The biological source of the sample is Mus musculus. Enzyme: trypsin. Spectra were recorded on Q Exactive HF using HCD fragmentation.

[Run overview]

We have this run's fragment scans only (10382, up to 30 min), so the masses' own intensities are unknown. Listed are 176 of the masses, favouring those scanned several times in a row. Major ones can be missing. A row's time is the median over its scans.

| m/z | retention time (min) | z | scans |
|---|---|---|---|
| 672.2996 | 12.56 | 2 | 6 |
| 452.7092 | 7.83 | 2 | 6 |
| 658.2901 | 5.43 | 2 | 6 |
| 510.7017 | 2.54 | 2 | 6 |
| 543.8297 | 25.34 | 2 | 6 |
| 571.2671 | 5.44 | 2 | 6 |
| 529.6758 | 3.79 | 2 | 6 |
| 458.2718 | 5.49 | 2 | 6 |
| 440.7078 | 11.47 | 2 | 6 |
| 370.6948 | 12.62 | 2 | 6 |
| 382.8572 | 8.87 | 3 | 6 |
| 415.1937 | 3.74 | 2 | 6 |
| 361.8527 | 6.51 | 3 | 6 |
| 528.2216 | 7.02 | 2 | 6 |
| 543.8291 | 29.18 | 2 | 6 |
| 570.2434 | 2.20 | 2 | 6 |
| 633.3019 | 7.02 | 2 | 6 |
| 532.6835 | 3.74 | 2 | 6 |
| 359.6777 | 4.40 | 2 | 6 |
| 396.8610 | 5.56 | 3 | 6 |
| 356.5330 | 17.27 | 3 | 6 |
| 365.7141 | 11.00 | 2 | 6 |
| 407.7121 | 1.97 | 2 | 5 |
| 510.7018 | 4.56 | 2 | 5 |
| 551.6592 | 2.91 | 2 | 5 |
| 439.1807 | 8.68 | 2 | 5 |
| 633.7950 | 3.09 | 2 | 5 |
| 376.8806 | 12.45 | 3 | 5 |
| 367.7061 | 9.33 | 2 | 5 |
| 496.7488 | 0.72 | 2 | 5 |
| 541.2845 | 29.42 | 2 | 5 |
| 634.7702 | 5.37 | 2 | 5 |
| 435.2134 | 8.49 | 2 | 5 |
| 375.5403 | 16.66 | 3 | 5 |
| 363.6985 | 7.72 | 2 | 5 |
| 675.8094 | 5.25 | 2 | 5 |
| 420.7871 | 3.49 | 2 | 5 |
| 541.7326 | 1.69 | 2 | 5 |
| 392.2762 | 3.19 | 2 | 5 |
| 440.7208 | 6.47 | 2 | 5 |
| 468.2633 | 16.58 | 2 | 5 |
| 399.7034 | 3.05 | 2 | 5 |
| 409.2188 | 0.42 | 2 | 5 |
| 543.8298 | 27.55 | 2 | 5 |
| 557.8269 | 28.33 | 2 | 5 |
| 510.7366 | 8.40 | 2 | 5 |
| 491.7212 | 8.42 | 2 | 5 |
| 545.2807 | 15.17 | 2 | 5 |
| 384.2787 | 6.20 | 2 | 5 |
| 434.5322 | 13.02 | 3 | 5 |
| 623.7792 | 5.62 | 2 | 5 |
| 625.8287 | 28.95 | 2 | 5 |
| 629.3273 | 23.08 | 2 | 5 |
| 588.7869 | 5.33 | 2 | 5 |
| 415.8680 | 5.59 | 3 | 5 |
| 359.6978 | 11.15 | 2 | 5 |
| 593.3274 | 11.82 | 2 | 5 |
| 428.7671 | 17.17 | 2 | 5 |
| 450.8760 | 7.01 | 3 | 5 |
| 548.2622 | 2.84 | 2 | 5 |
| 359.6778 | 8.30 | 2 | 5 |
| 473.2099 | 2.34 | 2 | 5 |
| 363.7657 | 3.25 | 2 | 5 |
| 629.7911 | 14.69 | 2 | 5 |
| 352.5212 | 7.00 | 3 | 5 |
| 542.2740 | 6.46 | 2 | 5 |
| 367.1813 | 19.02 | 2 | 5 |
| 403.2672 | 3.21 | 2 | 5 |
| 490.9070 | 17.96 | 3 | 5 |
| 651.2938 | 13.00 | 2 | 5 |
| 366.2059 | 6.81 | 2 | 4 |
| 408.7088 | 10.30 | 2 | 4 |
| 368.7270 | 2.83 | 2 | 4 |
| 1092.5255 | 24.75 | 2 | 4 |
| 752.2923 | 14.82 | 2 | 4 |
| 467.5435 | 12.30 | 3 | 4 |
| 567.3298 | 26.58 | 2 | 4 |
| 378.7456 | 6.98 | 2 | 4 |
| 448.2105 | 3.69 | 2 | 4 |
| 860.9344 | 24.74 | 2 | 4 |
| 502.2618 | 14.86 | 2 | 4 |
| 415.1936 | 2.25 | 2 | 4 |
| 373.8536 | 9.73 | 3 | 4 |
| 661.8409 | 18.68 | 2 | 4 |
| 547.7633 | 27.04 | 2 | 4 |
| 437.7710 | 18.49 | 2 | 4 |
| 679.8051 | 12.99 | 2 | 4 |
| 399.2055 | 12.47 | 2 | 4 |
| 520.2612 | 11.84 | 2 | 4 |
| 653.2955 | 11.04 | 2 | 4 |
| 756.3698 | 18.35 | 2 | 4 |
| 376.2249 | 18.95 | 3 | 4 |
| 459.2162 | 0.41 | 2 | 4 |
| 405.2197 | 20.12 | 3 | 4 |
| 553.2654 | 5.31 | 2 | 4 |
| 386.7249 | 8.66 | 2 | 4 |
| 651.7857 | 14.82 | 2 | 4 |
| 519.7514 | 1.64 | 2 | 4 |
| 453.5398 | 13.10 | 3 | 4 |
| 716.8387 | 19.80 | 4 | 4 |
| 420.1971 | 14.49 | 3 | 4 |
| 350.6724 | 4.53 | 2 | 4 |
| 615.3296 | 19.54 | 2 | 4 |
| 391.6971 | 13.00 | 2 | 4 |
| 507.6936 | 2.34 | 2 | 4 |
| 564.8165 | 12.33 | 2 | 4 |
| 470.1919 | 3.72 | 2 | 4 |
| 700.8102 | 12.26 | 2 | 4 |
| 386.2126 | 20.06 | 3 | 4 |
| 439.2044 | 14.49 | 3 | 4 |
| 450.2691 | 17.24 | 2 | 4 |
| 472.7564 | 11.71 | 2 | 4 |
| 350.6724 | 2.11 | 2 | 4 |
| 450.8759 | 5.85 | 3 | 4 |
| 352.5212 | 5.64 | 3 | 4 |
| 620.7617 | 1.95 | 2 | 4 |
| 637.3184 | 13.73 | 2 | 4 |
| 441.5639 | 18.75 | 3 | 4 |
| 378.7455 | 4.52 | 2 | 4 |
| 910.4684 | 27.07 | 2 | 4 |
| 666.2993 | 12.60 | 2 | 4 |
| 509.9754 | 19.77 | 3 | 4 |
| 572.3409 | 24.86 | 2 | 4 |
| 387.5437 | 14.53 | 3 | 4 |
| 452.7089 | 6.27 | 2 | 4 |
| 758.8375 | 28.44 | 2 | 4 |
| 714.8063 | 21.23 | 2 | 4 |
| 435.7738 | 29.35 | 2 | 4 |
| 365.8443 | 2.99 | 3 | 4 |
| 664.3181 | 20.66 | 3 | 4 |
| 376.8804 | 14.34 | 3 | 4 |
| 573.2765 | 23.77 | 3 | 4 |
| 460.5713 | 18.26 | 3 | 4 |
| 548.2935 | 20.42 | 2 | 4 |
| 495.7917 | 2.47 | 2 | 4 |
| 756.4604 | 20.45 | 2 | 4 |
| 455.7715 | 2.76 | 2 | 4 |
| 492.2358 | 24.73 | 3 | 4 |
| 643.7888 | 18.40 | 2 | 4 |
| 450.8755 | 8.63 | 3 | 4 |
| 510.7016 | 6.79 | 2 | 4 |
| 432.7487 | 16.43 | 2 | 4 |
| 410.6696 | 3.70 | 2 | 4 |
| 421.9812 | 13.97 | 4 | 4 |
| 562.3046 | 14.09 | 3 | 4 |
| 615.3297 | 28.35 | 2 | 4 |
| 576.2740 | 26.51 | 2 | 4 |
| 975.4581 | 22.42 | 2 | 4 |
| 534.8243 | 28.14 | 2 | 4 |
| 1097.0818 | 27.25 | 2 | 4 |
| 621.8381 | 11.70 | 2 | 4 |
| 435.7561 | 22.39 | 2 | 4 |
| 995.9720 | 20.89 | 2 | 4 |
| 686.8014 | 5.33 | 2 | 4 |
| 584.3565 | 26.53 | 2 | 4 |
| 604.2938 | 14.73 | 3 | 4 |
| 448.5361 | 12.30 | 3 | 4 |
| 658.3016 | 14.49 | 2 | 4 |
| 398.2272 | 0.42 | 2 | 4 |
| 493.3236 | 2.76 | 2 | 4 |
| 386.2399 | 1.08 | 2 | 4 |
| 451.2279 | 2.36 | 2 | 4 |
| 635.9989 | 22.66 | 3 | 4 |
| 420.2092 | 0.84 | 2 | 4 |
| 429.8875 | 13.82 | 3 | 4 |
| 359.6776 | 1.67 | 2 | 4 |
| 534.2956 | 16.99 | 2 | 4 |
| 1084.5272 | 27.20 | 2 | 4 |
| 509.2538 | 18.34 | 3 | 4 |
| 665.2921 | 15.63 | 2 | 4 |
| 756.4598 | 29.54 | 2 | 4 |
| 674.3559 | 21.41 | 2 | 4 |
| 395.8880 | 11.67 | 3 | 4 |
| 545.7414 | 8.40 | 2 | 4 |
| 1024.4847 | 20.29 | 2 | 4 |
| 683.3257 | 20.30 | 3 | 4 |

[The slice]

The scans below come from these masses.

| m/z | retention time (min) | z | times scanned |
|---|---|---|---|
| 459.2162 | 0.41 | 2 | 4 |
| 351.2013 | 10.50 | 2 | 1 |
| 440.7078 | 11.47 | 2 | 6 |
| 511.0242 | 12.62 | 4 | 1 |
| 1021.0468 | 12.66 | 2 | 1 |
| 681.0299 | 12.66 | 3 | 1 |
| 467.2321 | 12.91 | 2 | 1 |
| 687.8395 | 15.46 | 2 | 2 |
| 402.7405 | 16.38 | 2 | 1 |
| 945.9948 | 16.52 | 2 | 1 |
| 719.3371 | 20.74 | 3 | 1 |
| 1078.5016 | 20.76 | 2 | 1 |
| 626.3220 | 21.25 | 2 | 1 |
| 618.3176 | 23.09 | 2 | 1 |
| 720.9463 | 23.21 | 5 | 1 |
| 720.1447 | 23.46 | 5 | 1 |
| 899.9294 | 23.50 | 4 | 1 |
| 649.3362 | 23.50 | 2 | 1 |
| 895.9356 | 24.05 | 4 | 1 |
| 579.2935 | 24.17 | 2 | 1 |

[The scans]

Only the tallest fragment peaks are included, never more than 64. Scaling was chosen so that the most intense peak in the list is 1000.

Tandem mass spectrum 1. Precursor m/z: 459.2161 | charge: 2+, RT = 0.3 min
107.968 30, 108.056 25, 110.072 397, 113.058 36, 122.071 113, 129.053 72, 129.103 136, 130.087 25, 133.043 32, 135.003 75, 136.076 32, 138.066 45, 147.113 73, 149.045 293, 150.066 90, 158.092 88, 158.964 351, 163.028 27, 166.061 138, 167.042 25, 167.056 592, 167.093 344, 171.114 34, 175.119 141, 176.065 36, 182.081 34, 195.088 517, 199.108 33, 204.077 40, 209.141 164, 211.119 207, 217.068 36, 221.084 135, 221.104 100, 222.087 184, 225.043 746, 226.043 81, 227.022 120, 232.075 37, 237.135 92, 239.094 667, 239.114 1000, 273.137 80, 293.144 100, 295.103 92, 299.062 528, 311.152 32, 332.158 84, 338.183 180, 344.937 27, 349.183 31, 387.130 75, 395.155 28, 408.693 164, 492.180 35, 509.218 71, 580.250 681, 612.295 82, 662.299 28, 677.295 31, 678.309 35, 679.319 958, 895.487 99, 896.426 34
Top candidate: THVAC[Carbamidomethyl]SSR (confidence 0.99)
Explained peaks: 239.114 b2 | 679.319 y6 | 580.250 y5 | 110.072 imm H | 211.119 a2 | 338.183 b3 | 408.693 y7++ | 175.119 y1 | 221.104 b2-H2O | 158.092 y1-NH3 | 332.158 y3-NH3 | 509.218 y4 | 133.043 imm C(cam) | 349.183 y3 | 662.299 y6-NH3

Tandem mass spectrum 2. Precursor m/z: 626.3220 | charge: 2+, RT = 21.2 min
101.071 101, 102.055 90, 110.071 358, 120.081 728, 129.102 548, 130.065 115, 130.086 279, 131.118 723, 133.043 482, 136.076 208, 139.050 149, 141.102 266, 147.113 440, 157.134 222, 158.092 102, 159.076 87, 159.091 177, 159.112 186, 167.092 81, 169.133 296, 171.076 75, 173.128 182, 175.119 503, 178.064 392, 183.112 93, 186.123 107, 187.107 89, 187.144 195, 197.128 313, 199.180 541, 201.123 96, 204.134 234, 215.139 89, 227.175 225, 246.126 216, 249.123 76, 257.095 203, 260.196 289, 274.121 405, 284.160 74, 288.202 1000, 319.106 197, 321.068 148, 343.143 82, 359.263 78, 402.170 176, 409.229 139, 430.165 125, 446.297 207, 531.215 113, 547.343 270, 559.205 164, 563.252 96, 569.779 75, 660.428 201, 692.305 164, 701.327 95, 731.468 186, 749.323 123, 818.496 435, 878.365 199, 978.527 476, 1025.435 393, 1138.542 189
Top candidate: IC[Carbamidomethyl]C[Carbamidomethyl]SALTSVLK (confidence 0.99)
Explained peaks: 129.102 y1-H2O | 133.043 imm C(cam) | 978.527 y9 | 147.113 y1 | 818.496 y8 | 274.121 b2 | 260.196 y2 | 130.086 y1-NH3 | 547.343 y5 | 246.126 a2 | 446.297 y4 | 660.428 y6 | 319.106 internal C[Carbamidomethyl]SA | 731.468 y7 | 359.263 y3 | 569.779 y10++

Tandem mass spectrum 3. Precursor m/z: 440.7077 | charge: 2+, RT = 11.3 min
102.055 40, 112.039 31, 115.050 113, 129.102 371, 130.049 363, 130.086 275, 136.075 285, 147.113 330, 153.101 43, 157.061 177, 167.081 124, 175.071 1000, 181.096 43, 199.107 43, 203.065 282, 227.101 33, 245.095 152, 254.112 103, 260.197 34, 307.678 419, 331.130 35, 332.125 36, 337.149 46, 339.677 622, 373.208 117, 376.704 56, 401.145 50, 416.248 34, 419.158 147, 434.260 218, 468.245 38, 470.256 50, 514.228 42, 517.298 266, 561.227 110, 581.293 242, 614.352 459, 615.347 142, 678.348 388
Top candidate: DSPM[Oxidation]SSLK (confidence 0.99)
Explained peaks: 175.071 a2 | 339.677 y6++ | 614.352 y6-CH4SO | 307.678 y6-CH4SO++ | 678.348 y6 | 129.102 y1-H2O | 147.113 y1 | 203.065 b2 | 130.086 y1-NH3 | 517.298 y5-CH4SO | 581.293 y5 | 434.260 y4 | 245.095 internal PM[Oxidation] | 419.158 internal SPM[Oxidation]S | 332.125 internal SPM[Oxidation] | 260.197 y2 | 416.248 y4-H2O

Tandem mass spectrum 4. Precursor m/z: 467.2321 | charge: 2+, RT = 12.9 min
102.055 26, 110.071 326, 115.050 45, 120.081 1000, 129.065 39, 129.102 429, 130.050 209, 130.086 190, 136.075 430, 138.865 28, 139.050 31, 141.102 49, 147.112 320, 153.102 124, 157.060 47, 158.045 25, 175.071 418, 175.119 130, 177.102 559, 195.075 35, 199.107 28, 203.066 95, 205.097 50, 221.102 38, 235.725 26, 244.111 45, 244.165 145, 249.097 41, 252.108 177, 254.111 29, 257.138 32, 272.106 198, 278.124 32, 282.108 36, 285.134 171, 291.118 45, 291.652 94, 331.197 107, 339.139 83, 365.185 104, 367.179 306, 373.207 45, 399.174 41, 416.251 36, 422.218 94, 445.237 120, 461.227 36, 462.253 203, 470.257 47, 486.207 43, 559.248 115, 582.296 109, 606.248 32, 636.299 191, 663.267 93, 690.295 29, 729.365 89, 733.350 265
Top candidate: GFFHNSPK (confidence 0.99)
Explained peaks: 120.081 imm F | 177.102 a2 | 129.102 y1-H2O | 110.071 imm H | 147.112 y1 | 130.086 y1-NH3 | 252.108 internal HN | 285.134 internal FH | 244.165 y2 | 445.237 y4 | 582.296 y5 | 331.197 y3 | 365.185 y6++ | 291.652 y5++ | 729.365 y6 | 339.139 internal HNS | 205.097 b2 | 486.207 internal FHNS | 399.174 internal FHN | 257.138 internal FH-CO | 690.295 b6

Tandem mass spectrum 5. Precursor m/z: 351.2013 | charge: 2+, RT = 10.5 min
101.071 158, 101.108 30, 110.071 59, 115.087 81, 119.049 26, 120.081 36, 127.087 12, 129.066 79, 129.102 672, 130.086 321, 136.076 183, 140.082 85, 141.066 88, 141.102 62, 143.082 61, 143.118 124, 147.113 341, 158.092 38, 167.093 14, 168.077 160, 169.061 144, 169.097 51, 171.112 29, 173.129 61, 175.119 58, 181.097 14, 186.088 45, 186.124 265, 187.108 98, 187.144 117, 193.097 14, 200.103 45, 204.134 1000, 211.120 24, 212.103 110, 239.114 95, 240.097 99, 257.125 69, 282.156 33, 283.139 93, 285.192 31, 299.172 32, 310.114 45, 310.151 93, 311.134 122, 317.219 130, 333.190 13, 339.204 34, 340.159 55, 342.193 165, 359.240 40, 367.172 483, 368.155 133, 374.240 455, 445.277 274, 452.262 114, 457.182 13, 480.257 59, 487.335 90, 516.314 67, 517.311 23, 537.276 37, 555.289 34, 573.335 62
Top candidate: QGAAGIGK (confidence 0.99)
Explained peaks: 204.134 y2 | 129.102 y1-H2O | 367.172 b5-H2O | 374.240 y4 | 147.113 y1 | 130.086 y1-NH3 | 445.277 y5 | 186.124 y2-H2O | 342.193 p-H2O++ | 168.077 b2-H2O | 101.071 a1 | 169.061 b2-NH3 | 368.155 b5-NH3 | 317.219 y3 | 143.118 internal GI-CO | 311.134 b4-NH3 | 240.097 b3-NH3 | 187.108 y2-NH3 | 239.114 b3-H2O | 310.151 b4-H2O | 115.087 internal AA-CO | 129.066 internal GA | 257.125 b3 | 516.314 y6 | 573.335 y7 | 143.082 internal AA | 480.257 b6-H2O | 200.103 internal GAA | 186.088 b2 | 158.092 a2 | 537.276 b7-H2O | 555.289 b7 | 299.172 internal AGIG | 101.108 imm K | 171.112 internal GI

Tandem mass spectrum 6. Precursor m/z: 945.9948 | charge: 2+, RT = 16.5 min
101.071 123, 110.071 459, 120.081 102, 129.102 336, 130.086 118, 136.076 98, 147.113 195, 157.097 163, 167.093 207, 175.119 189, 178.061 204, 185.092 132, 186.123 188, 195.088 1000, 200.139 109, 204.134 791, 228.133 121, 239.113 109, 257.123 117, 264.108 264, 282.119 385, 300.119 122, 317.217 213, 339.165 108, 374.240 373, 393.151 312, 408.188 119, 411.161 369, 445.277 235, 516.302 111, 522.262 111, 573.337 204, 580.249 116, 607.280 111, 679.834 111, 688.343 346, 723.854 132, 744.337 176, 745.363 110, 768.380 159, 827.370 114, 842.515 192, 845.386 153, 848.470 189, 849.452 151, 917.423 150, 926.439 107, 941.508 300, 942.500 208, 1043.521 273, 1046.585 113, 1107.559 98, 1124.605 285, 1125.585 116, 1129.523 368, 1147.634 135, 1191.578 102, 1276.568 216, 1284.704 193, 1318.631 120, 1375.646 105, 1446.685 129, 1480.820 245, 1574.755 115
Against scan 5, the neutral mass is about 1189.59 Da heavier. The peaks in common include scan 5's y1, y2, y3, y4, y5 and y7. Shifted by that mass: scan 5's b3 to 1446.685 (b14 here).
Top candidate: GHSEPVHTVVFQGAAGIGK (confidence 0.99)
Explained peaks: 195.088 b2 | 204.134 y2 | 110.071 imm H | 282.119 b3 | 374.240 y4 | 411.161 b4 | 688.343 b13++ | 129.102 y1-H2O | 393.151 b4-H2O | 1043.521 b10 | 264.108 b3-H2O | 1480.820 y15 | 445.277 y5 | 317.217 y3 | 167.093 a2 | 573.337 y7 | 147.113 y1 | 1284.704 y13 | 848.470 y9 | 186.123 y2-H2O | 744.337 b7 | 845.386 b8 | 1147.634 y12 | 723.854 b14++ | 1446.685 b14 | 101.071 imm Q | 228.133 internal GIG | 1318.631 b12 | 130.086 y1-NH3 | 257.123 internal QGA | 1574.755 b16 | 827.370 b8-H2O | 1046.585 y11 | 679.834 b13-NH3++ | 607.280 b6 | 522.262 b10++ | 239.113 internal HT | 926.439 b9-H2O | 120.081 imm F

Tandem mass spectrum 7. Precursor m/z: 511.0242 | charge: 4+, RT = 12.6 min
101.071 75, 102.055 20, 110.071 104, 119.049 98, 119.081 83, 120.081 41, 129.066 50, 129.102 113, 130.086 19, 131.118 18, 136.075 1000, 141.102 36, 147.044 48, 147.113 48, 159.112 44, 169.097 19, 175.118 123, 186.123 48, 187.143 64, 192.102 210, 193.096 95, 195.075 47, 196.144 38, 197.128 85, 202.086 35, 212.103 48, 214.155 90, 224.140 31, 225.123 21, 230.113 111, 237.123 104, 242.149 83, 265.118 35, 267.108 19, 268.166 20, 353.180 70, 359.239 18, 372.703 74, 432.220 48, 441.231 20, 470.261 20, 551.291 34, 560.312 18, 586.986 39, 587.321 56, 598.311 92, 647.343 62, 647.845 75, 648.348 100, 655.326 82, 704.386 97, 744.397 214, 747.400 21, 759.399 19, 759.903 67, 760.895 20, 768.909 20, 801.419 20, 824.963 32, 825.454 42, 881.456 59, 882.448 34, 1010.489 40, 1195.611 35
Top candidate: YTQLQLVK[Carbamidomethyl]EHPSKQER (confidence 0.80) or YTQLQLVKE[Carbamidomethyl]HPSKQER (confidence 0.10)
Same sequence; the site is what is uncertain.
Explained peaks (best match): 136.075 imm Y | 744.397 y6 | 175.118 y1 | 230.113 internal TQ | 237.123 a2 | 110.071 imm H | 648.348 y10++ 13C | 704.386 y11++ | 598.311 y9++ | 214.155 internal QL-CO | 242.149 internal QL | 647.845 y10++ | 101.071 imm Q | 372.703 y6++ | 759.903 y12-NH3++ | 647.343 y5 | 881.456 y7 | 212.103 internal TQ-H2O | 432.220 y3 | 1010.489 y8 | 265.118 b2 | 1195.611 y9 | 551.291 internal VK[Carbamidomethyl]EH | 824.963 y13++ | 747.400 b6 | 441.231 y7++ | 470.261 y15++++ | 102.055 imm E | 267.108 internal EH | 560.312 y4

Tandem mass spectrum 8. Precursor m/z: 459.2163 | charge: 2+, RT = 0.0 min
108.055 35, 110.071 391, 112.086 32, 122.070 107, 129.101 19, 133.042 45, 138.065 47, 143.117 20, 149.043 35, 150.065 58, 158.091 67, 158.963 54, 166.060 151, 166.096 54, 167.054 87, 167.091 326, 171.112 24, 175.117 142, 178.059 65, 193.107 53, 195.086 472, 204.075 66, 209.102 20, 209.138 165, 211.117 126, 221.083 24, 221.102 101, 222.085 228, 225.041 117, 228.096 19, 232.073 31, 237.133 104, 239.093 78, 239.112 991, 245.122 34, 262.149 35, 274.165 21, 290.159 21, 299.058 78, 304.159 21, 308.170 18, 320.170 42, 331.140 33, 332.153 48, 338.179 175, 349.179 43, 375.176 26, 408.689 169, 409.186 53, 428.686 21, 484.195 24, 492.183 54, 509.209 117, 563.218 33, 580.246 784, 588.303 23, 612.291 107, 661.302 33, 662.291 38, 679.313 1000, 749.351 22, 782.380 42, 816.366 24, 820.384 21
Same precursor as scan 1 and at about the same time. The peaks in common include that scan's b2, b3, y1, y3, y4, y5, y6 and y7++.
Top candidate: THVAC[Carbamidomethyl]SSR (confidence 0.99)
Explained peaks: 679.313 y6 | 239.112 b2 | 580.246 y5 | 110.071 imm H | 338.179 b3 | 408.689 y7++ | 209.138 internal HV-CO | 175.117 y1 | 211.117 a2 | 509.209 y4 | 237.133 internal HV | 221.102 b2-H2O | 158.091 y1-NH3 | 492.183 y4-NH3 | 332.153 y3-NH3 | 133.042 imm C(cam) | 349.179 y3 | 320.170 b3-H2O | 662.291 y6-NH3 | 262.149 y2 | 245.122 y2-NH3 | 331.140 internal VAC[Carbamidomethyl] | 563.218 y5-NH3 | 661.302 y6-H2O | 112.086 imm R-NH3 | 232.073 internal AC[Carbamidomethyl] | 171.112 internal VA | 816.366 y7 | 143.117 internal VA-CO | 308.170 internal HVA

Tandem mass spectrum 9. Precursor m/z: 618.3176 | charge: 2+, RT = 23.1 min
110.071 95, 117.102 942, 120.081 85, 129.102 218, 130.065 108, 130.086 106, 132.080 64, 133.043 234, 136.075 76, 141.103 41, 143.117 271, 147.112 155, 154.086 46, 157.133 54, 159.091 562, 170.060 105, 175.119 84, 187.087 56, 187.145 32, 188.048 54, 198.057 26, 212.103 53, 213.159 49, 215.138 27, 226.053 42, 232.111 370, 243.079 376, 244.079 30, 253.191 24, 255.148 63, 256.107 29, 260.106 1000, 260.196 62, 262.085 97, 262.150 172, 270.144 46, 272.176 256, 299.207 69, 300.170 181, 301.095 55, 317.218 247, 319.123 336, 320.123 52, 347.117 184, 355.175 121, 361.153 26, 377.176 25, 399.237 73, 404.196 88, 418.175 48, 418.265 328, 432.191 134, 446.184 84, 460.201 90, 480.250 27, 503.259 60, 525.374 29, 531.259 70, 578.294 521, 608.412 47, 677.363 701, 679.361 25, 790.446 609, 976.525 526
Top candidate: VC[Carbamidomethyl]WIVC[Carbamidomethyl]TGLK (confidence 0.99)
Explained peaks: 260.106 b2 | 677.363 y6 | 790.446 y7 | 159.091 imm W | 976.525 y8 | 578.294 y5 | 232.111 a2 | 319.123 internal C[Carbamidomethyl]W-CO | 418.265 y4 | 272.176 internal WI-CO | 317.218 y3 | 133.043 imm C(cam) | 129.102 y1-H2O | 347.117 internal C[Carbamidomethyl]W | 300.170 internal WI | 147.112 y1 | 432.191 internal C[Carbamidomethyl]TGL | 130.086 y1-NH3 | 262.085 internal C[Carbamidomethyl]T | 460.201 internal C[Carbamidomethyl]WI | 446.184 b3 | 399.237 internal WIV | 299.207 y3-H2O | 260.196 y2 | 213.159 internal IV | 418.175 internal VC[Carbamidomethyl]TG | 480.250 y8-NH3++ | 361.153 internal VC[Carbamidomethyl]T

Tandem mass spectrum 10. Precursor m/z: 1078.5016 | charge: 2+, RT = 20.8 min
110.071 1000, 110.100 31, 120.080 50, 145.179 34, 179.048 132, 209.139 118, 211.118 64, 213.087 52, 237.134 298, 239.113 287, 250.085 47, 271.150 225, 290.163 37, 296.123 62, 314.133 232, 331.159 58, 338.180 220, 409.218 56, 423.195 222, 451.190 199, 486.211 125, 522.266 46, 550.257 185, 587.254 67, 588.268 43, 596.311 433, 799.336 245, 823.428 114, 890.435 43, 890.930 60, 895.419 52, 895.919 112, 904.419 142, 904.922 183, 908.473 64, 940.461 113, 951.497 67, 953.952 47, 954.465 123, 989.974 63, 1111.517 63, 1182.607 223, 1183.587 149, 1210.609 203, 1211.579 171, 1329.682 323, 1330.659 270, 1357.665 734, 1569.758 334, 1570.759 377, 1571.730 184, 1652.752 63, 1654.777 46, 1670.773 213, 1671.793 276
Top candidate: GGRPLDQVQC[Carbamidomethyl]VFPDTHVAC[Carbamidomethyl] (confidence 0.99)
Explained peaks: 110.071 imm H | 1357.665 b12 | 596.311 b6 | 1570.759 b14 13C | 1569.758 b14 | 237.134 internal HV | 239.113 internal TH | 799.336 y7 | 314.133 internal PDT | 271.150 b3 | 338.180 internal THV | 1670.773 b15 | 1210.609 b11 | 451.190 internal PDTH | 550.257 internal PDTHV | 904.922 b16++ 13C | 904.419 b16++ | 179.048 y1 | 486.211 y4 | 209.139 internal HV-CO | 823.428 b8 | 895.919 b16-NH3++ | 587.254 y5 | 951.497 b9 | 211.118 internal TH-CO | 1111.517 b10 | 1652.752 b15-H2O | 296.123 internal PDT-H2O | 409.218 internal THVA | 213.087 internal PD | 895.419 b16-H2O++ | 120.080 imm F | 250.085 y2 | 953.952 b17++

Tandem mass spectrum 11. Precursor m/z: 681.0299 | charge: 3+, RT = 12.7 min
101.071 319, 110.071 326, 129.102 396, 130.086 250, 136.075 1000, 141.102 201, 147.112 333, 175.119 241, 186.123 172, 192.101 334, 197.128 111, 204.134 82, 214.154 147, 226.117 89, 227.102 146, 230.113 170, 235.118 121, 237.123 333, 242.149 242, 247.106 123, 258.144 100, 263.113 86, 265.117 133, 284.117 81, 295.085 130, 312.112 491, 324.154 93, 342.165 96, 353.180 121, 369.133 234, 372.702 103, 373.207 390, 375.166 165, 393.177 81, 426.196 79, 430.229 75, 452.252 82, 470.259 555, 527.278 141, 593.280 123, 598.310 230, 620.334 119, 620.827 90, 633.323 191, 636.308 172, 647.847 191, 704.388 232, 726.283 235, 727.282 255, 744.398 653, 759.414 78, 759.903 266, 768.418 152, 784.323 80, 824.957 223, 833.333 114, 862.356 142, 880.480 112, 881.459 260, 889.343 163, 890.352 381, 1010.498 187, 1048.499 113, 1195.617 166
Top candidate: YTQLQLVK[Carbamidomethyl]EHPSKQER (confidence 0.90)
Explained peaks: 136.075 imm Y | 744.398 y6 | 237.123 a2 | 110.071 imm H | 101.071 imm Q | 759.903 y12-NH3++ | 881.459 y7 | 175.119 y1 | 704.388 y11++ | 598.310 y9++ | 824.957 y13++ | 647.847 y10++ | 1010.498 y8 | 1195.617 y9 | 375.166 b3-H2O | 768.418 y12++ | 265.117 b2 | 247.106 b2-H2O | 880.480 y14-NH3++ | 372.702 y6++ | 393.177 b3 | 759.414 y12-H2O++

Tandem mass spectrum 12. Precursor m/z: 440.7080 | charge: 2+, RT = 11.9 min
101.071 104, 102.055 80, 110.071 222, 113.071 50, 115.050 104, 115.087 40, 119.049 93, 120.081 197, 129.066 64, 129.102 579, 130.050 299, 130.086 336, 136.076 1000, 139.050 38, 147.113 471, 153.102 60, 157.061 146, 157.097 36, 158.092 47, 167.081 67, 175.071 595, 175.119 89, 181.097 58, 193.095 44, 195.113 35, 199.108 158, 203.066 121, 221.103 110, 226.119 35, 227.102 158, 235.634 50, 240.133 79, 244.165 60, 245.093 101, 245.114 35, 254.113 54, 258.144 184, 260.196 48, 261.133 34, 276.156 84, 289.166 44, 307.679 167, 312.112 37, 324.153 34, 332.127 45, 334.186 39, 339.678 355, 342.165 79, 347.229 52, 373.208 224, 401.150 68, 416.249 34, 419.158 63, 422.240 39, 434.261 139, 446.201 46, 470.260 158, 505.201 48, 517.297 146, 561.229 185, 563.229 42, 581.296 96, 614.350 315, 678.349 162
Same precursor as scan 3. Recurring here: scan 3's b2, y1, y2, y4, y5, y6 and y6++.
Top candidate: DSPM[Oxidation]SSLK (confidence 0.99)
Explained peaks: 175.071 a2 | 129.102 y1-H2O | 147.113 y1 | 339.678 y6++ | 130.086 y1-NH3 | 614.350 y6-CH4SO | 307.679 y6-CH4SO++ | 678.349 y6 | 517.297 y5-CH4SO | 434.261 y4 | 203.066 b2 | 581.296 y5 | 419.158 internal SPM[Oxidation]S | 347.229 y3 | 260.196 y2 | 332.127 internal SPM[Oxidation] | 416.249 y4-H2O

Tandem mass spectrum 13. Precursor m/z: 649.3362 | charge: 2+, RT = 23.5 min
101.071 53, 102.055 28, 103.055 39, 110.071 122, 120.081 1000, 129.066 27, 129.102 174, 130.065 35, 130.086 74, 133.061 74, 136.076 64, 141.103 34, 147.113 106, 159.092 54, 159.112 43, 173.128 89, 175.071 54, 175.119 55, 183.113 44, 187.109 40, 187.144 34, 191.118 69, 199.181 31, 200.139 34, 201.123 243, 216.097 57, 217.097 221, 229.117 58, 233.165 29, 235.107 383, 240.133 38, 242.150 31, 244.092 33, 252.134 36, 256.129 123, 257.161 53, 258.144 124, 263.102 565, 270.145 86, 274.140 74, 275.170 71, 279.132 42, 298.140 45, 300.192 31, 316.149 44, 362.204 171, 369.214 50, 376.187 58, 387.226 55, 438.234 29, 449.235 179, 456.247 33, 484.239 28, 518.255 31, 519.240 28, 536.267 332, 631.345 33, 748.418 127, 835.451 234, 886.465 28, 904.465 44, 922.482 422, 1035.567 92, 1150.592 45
Top candidate: FDISSVLSSSQK (confidence 0.99)
Explained peaks: 120.081 imm F | 263.102 b2 | 922.482 y9 | 235.107 a2 | 536.267 y5 | 201.123 internal IS | 835.451 y8 | 449.235 y4 | 129.102 y1-H2O | 362.204 y3 | 748.418 y7 | 258.144 y2-NH3 | 256.129 internal SSV-H2O | 147.113 y1 | 1035.567 y10 | 173.128 internal IS-CO | 130.086 y1-NH3 | 274.140 internal SSV | 275.170 y2 | 229.117 internal DI | 376.187 b3 | 216.097 internal SQ | 387.226 internal ISSV | 175.071 internal SS | 101.071 imm Q | 257.161 y2-H2O | 298.140 internal DIS-H2O | 1150.592 y11 | 904.465 y9-H2O | 183.113 internal IS-H2O | 316.149 internal DIS | 159.112 internal SV-CO | 187.109 internal SV | 631.345 y6-H2O | 300.192 internal SVL | 518.255 y5-H2O | 519.240 y5-NH3

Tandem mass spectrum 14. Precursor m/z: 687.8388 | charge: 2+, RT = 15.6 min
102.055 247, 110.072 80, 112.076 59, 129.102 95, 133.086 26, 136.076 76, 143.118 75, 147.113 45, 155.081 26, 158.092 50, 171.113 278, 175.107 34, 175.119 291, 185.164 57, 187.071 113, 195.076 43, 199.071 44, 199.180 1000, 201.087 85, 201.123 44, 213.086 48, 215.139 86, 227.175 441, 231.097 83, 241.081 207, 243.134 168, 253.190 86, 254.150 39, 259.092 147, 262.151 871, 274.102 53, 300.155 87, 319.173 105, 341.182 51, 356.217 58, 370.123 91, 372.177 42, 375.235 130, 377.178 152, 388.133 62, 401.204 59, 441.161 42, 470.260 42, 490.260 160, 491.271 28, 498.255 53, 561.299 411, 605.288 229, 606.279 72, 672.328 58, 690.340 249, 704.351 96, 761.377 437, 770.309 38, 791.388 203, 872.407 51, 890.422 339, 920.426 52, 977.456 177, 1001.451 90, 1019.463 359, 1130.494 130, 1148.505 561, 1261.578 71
Top candidate: LLEEEAEGETVR (confidence 0.99)
Explained peaks: 199.180 a2 | 1148.505 y10 | 227.175 b2 | 761.377 y7 | 561.299 y5 | 1019.463 y9 | 890.422 y8 | 175.119 y1 | 690.340 y6 | 102.055 imm E | 241.081 internal EE-H2O | 243.134 internal LE | 259.092 internal EE | 1130.494 y10-H2O | 375.235 y3 | 187.071 internal EG | 370.123 internal EEE-H2O | 1001.451 y9-H2O | 215.139 internal LE-CO | 201.087 internal EA | 231.097 internal ET | 1261.578 y11 | 388.133 internal EEE | 356.217 b3 | 672.328 y6-H2O | 872.407 y8-H2O | 158.092 y1-NH3 | 213.086 internal ET-H2O | 201.123 internal TV | 372.177 internal LEE

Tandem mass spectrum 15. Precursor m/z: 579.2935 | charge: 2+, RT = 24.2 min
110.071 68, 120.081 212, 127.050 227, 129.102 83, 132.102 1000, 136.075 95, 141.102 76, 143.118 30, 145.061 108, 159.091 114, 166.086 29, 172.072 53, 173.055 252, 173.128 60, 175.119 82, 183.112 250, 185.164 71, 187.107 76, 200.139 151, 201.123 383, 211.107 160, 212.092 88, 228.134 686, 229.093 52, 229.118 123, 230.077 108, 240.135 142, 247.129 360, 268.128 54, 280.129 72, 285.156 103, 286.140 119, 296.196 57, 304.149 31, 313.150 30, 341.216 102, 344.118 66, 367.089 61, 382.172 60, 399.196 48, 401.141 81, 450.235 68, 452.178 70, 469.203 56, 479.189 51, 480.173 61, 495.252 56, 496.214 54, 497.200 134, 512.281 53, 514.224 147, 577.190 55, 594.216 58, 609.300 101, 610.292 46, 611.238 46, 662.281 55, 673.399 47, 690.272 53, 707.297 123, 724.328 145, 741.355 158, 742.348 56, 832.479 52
Top candidate: LNLGNNDLGDL (confidence 0.99)
Explained peaks: 132.102 y1 | 228.134 b2 | 247.129 y2 | 173.055 internal GD | 211.107 b2-NH3 | 741.355 b7 | 200.139 a2 | 724.328 b7-NH3 | 229.118 y2-H2O | 286.140 y3-H2O | 145.061 internal GD-CO | 230.077 internal ND | 285.156 internal NLG | 341.216 b3 | 609.300 b6-NH3 | 401.141 internal GNND | 344.118 internal NND | 495.252 b5-NH3 | 172.072 internal GN | 512.281 b5 | 229.093 internal NN | 399.196 internal NLGN | 304.149 y3

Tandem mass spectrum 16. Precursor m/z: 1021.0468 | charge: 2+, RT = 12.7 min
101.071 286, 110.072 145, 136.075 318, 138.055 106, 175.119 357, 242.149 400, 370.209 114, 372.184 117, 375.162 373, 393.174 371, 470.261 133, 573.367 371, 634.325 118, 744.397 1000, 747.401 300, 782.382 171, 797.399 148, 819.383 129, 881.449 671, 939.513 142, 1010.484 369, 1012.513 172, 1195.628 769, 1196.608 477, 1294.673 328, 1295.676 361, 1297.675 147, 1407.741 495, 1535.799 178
Same neutral mass as scan 11, in a different charge state and at about the same time. Recurring here: that scan's b3, y1, y6, y7, y8 and y9.
Top candidate: YTQLQLVK[Carbamidomethyl]EHPSKQER (confidence 0.70) or YTQLQLVKE[Carbamidomethyl]HPSKQER (confidence 0.05)
Same sequence; the site is what is uncertain.
Explained peaks (best match): 744.397 y6 | 1195.628 y9 | 881.449 y7 | 1407.741 y11 | 242.149 internal QL | 375.162 b3-H2O | 393.174 b3 | 1010.484 y8 | 1295.676 y10 13C | 175.119 y1 | 1294.673 y10 | 136.075 imm Y | 747.401 b6 | 101.071 imm Q | 1535.799 y12 | 1012.513 p-NH3++ | 1297.675 b10 | 110.072 imm H | 939.513 y15++ | 634.325 b5 | 370.209 internal QLQ

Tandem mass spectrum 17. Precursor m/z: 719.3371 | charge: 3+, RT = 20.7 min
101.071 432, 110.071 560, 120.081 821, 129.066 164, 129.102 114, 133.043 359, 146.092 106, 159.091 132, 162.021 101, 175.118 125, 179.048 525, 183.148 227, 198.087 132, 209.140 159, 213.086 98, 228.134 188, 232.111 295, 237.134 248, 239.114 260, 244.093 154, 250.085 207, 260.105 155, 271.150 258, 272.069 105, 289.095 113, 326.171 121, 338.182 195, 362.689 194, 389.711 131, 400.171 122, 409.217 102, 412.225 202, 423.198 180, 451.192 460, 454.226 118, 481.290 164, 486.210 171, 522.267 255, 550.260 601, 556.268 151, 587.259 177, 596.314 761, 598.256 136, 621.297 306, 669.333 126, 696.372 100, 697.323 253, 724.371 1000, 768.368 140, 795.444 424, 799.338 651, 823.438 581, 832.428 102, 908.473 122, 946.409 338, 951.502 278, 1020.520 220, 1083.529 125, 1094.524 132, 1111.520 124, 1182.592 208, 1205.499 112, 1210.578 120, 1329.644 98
Same neutral mass as scan 10, at another charge and at about the same time. Recurring here: scan 10's b8, b9, b10, y1, y2, y4, y5 and y7.
Top candidate: GGRPLDQVQC[Carbamidomethyl]VFPDTHVAC[Carbamidomethyl] (confidence 0.99)
Explained peaks: 724.371 b7 | 120.081 imm F | 596.314 b6 | 799.338 y7 | 550.260 internal PDTHV | 823.438 b8 | 110.071 imm H | 179.048 y1 | 451.192 internal PDTH | 101.071 imm Q | 795.444 a8 | 133.043 imm C(cam) | 946.409 y8 | 621.297 internal PDTHVA | 232.111 internal C[Carbamidomethyl]V-CO | 951.502 b9 | 239.114 internal TH | 271.150 b3 | 237.134 internal HV | 250.085 y2 | 412.225 b8++ | 338.182 internal THV | 362.689 b7++ | 228.134 internal QV | 587.259 y5 | 486.210 y4 | 481.290 b5 | 209.140 internal HV-CO | 260.105 internal C[Carbamidomethyl]V | 244.093 internal DQ | 556.268 b10++ | 1083.529 a10 | 1111.520 b10 | 400.171 y7++ | 326.171 internal PLD | 1210.578 b11 | 454.226 internal PLDQ | 289.095 internal QC[Carbamidomethyl] | 1205.499 y10 | 409.217 internal THVA | 696.372 a7 | 213.086 internal PD

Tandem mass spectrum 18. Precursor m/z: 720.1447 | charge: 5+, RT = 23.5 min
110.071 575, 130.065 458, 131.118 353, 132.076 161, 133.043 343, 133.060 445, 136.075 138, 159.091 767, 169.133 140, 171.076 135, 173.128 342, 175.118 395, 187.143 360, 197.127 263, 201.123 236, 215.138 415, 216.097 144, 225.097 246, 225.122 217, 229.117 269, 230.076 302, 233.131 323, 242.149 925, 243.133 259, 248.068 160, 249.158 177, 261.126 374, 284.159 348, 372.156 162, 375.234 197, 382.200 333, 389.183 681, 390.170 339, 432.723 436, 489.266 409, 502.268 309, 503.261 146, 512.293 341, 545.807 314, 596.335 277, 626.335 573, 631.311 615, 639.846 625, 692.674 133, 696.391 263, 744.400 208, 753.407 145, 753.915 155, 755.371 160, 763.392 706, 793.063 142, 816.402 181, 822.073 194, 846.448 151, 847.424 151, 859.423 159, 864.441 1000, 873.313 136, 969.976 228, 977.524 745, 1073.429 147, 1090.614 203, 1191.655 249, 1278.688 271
Top candidate: LQM[Oxidation]LELDNC[Carbamidomethyl]SLTSHSC[Carbamidomethyl]WNLSTILTHNHSLR (confidence 0.99)
Explained peaks: 864.441 y7 | 242.149 b2 | 159.091 imm W | 977.524 y8 | 763.392 y6 | 389.183 b3 | 639.846 y11++ | 631.311 b5 | 110.071 imm H | 626.335 y5 | 432.723 y7++ | 215.138 internal LT | 489.266 y8++ | 175.118 y1 | 261.126 internal M[Oxidation]L | 187.143 internal LT-CO | 133.043 imm C(cam) | 173.128 internal SL-CO | 512.293 y4 | 390.170 internal M[Oxidation]LE | 382.200 y6++ | 233.131 internal M[Oxidation]L-CO | 545.807 y9++ | 502.268 b4 | 230.076 internal DN | 596.335 y10++ | 1278.688 y11 | 229.117 internal LD | 197.127 internal LT-H2O | 696.391 y12++ | 243.133 internal LE | 1191.655 y10 | 225.097 internal SH | 201.123 internal SL | 969.976 y16++ | 225.122 b2-NH3 | 744.400 b6 | 1090.614 y9 | 375.234 y3 | 822.073 y21+++ | 372.156 b3-NH3 | 248.068 internal C[Carbamidomethyl]S | 755.371 y19+++ | 859.423 b7 | 753.915 y13++ 13C | 846.448 y14++ | 753.407 y13++ | 793.063 y20+++ | 692.674 y17+++

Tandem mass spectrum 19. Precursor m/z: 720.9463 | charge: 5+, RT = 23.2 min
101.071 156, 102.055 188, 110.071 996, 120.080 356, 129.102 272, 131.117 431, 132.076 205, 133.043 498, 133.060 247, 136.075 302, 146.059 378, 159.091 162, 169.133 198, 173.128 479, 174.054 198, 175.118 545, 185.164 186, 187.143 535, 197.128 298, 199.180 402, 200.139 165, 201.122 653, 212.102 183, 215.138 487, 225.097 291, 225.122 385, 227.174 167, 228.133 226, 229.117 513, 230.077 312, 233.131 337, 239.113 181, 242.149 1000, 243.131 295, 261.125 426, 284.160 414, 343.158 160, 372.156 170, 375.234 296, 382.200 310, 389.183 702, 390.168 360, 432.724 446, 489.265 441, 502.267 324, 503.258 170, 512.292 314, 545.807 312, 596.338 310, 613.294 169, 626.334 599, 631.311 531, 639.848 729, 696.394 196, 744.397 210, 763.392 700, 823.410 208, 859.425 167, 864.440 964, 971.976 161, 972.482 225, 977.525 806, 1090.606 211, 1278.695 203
Against scan 18, this peptide measures about 4.01 Da heavier. Shared peaks include scan 18's y7++, y8, y8++, y9, y9++, y11, y11++ and y12++. Shifted by that mass, divided by the ion's charge: that scan's y16++ to 971.976, y21+++ to 823.410.
Top candidate: LQM[Oxidation]LELDNC[Carbamidomethyl]SLTSHSC[Carbamidomethyl]W[Trp->Kynurenin]NLSTILTHNHSLR (confidence 0.85)
Explained peaks: 242.149 b2 | 110.071 imm H | 864.440 y7 | 977.525 y8 | 639.848 y11++ | 389.183 b3 | 763.392 y6 | 201.122 internal SL | 626.334 y5 | 175.118 y1 | 187.143 internal LT-CO | 631.311 b5 | 229.117 internal LD | 133.043 imm C(cam) | 215.138 internal LT | 173.128 internal SL-CO | 432.724 y7++ | 489.265 y8++ | 261.125 internal M[Oxidation]L | 199.180 internal IL-CO | 225.122 b2-NH3 | 390.168 internal M[Oxidation]LE | 233.131 internal M[Oxidation]L-CO | 502.267 b4 | 512.292 y4 | 230.077 internal DN | 545.807 y9++ | 382.200 y6++ | 197.128 internal LT-H2O | 375.234 y3 | 243.131 internal LE | 225.097 internal SH | 228.133 internal NL | 972.482 y16++ 13C | 1090.606 y9 | 744.397 b6 | 823.410 y21+++ | 1278.695 y11 | 696.394 y12++ | 102.055 imm E | 239.113 internal TH | 372.156 b3-NH3 | 613.294 b5-H2O | 859.425 b7 | 227.174 internal IL | 200.139 internal NL-CO | 159.091 imm W | 971.976 y16++ | 343.158 internal LDN | 101.071 imm Q

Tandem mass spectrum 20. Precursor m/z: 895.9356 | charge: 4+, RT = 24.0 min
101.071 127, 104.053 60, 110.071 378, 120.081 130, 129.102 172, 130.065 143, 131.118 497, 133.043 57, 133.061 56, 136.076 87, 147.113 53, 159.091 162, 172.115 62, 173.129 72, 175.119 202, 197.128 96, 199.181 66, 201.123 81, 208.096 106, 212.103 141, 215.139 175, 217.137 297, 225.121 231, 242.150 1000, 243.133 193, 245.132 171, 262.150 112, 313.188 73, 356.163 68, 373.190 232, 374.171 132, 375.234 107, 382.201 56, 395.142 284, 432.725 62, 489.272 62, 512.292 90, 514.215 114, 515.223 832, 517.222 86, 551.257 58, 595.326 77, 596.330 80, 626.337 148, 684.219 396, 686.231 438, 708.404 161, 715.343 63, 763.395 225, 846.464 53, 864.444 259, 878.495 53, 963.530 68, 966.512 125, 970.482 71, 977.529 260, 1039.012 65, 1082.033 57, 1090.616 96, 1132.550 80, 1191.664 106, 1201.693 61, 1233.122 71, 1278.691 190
Compared with scan 18, the neutral mass is about 15.97 Da lighter. The peaks in common include that scan's y7, y7++, y8, y8++, y9, y10, y10++ and y11.
Top candidate: LQMLELDNC[Carbamidomethyl]SLTSHSC[Carbamidomethyl]WNLSTILTHNHSLR (confidence 0.99)
Explained peaks: 242.150 b2 | 110.071 imm H | 217.137 internal ML-CO | 977.529 y8 | 864.444 y7 | 373.190 b3 | 225.121 b2-NH3 | 763.395 y6 | 175.119 y1 | 243.133 internal LE | 1278.691 y11 | 215.139 internal LT | 245.132 internal ML | 159.091 imm W | 626.337 y5 | 101.071 imm Q | 375.234 y3 | 1191.664 y10 | 197.128 internal LT-H2O | 1090.616 y9 | 512.292 y4 | 201.123 internal SL | 1132.550 y19++ | 596.330 y10++ | 173.129 internal SL-CO | 356.163 b3-NH3 | 489.272 y8++ | 432.725 y7++ | 104.053 imm M | 1082.033 y18++ | 133.043 imm C(cam) | 382.201 y6++

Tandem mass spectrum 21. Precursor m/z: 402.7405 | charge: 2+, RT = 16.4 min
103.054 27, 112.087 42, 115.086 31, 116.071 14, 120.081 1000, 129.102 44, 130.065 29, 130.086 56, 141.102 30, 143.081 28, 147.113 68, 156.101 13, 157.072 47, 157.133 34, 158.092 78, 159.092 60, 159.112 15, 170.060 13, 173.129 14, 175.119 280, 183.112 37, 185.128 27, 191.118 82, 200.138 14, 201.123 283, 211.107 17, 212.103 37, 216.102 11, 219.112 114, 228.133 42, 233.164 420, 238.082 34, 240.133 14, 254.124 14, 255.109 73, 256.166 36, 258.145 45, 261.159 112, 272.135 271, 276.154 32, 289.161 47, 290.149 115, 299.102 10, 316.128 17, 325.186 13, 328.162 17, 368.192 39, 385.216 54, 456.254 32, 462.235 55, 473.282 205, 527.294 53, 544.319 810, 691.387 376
Top candidate: IFAAINR (confidence 0.99)
Explained peaks: 120.081 imm F | 544.319 y5 | 233.164 a2 | 691.387 y6 | 175.119 y1 | 272.135 y2-NH3 | 473.282 y4 | 290.149 internal FAA | 219.112 internal FA | 261.159 b2 | 191.118 internal FA-CO | 158.092 y1-NH3 | 527.294 y5-NH3 | 289.161 y2 | 112.087 imm R-NH3 | 228.133 internal IN | 256.166 internal AAI | 157.133 internal AI-CO | 456.254 y4-NH3 | 115.086 internal AA-CO | 143.081 internal AA | 185.128 internal AI | 200.138 internal IN-CO

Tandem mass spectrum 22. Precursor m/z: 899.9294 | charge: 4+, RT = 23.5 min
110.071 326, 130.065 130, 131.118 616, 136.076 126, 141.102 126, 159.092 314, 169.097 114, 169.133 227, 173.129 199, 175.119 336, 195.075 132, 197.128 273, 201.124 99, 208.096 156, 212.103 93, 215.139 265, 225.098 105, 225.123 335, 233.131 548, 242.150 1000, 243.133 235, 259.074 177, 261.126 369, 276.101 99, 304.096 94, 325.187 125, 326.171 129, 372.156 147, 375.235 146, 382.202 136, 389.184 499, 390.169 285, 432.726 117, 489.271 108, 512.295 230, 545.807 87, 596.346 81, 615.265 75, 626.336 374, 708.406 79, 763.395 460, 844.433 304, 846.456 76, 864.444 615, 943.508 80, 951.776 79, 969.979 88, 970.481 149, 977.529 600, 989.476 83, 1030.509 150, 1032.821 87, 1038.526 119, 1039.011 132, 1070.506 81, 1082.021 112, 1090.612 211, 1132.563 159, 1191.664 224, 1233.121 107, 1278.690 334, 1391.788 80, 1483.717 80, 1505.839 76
Same neutral mass as scan 18, at another charge and at about the same time. The peaks in common include that scan's y8, y8++, y9, y9++, y10, y11, y14++ and y16++.
Top candidate: LQM[Oxidation]LELDNC[Carbamidomethyl]SLTSHSC[Carbamidomethyl]WNLSTILTHNHSLR (confidence 0.99)
Explained peaks: 242.150 b2 | 864.444 y7 | 977.529 y8 | 233.131 internal M[Oxidation]L-CO | 389.184 b3 | 763.395 y6 | 626.336 y5 | 261.126 internal M[Oxidation]L | 175.119 y1 | 225.123 b2-NH3 | 1278.690 y11 | 110.071 imm H | 159.092 imm W | 390.169 internal M[Oxidation]LE | 197.128 internal LT-H2O | 215.139 internal LT | 243.133 internal LE | 512.295 y4 | 1191.664 y10 | 1090.612 y9 | 173.129 internal SL-CO | 1132.563 y19++ | 970.481 y16++ 13C | 372.156 b3-NH3 | 375.235 y3 | 382.202 y6++ | 325.187 b3-CH4SO | 1038.526 y17++ | 432.726 y7++ | 1082.021 y18++ | 489.271 y8++ | 225.098 internal SH | 201.124 internal SL | 276.101 internal QM[Oxidation] | 969.979 y16++ | 545.807 y9++ | 989.476 y25+++ | 1391.788 y12 | 1483.717 y25++ | 951.776 y24+++ | 846.456 y14++ | 1505.839 y13

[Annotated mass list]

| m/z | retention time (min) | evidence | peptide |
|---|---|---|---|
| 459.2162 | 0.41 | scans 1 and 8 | THVAC[Carbamidomethyl]SSR |
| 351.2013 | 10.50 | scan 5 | QGAAGIGK |
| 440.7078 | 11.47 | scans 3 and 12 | DSPM[Oxidation]SSLK |
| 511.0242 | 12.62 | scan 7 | YTQLQLVK[Carbamidomethyl]EHPSKQER (site uncertain) |
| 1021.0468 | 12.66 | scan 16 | YTQLQLVK[Carbamidomethyl]EHPSKQER (uncertain) |
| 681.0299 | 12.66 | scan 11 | YTQLQLVK[Carbamidomethyl]EHPSKQER |
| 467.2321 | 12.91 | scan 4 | GFFHNSPK |
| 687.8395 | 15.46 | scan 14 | LLEEEAEGETVR |
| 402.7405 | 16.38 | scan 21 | IFAAINR |
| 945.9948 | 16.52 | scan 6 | GHSEPVHTVVFQGAAGIGK |
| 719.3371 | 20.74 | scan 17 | GGRPLDQVQC[Carbamidomethyl]VFPDTHVAC[Carbamidomethyl] |
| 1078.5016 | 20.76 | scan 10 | GGRPLDQVQC[Carbamidomethyl]VFPDTHVAC[Carbamidomethyl] |
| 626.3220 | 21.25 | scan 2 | IC[Carbamidomethyl]C[Carbamidomethyl]SALTSVLK |
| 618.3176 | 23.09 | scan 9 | VC[Carbamidomethyl]WIVC[Carbamidomethyl]TGLK |
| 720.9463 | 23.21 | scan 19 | LQM[Oxidation]LELDNC[Carbamidomethyl]SLTSHSC[Carbamidomethyl]W[Trp->Kynurenin]NLSTILTHNHSLR |
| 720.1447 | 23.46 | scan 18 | LQM[Oxidation]LELDNC[Carbamidomethyl]SLTSHSC[Carbamidomethyl]WNLSTILTHNHSLR |
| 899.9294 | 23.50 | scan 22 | LQM[Oxidation]LELDNC[Carbamidomethyl]SLTSHSC[Carbamidomethyl]WNLSTILTHNHSLR |
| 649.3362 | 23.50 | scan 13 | FDISSVLSSSQK |
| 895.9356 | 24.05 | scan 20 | LQMLELDNC[Carbamidomethyl]SLTSHSC[Carbamidomethyl]WNLSTILTHNHSLR |
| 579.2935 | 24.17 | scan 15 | LNLGNNDLGDL |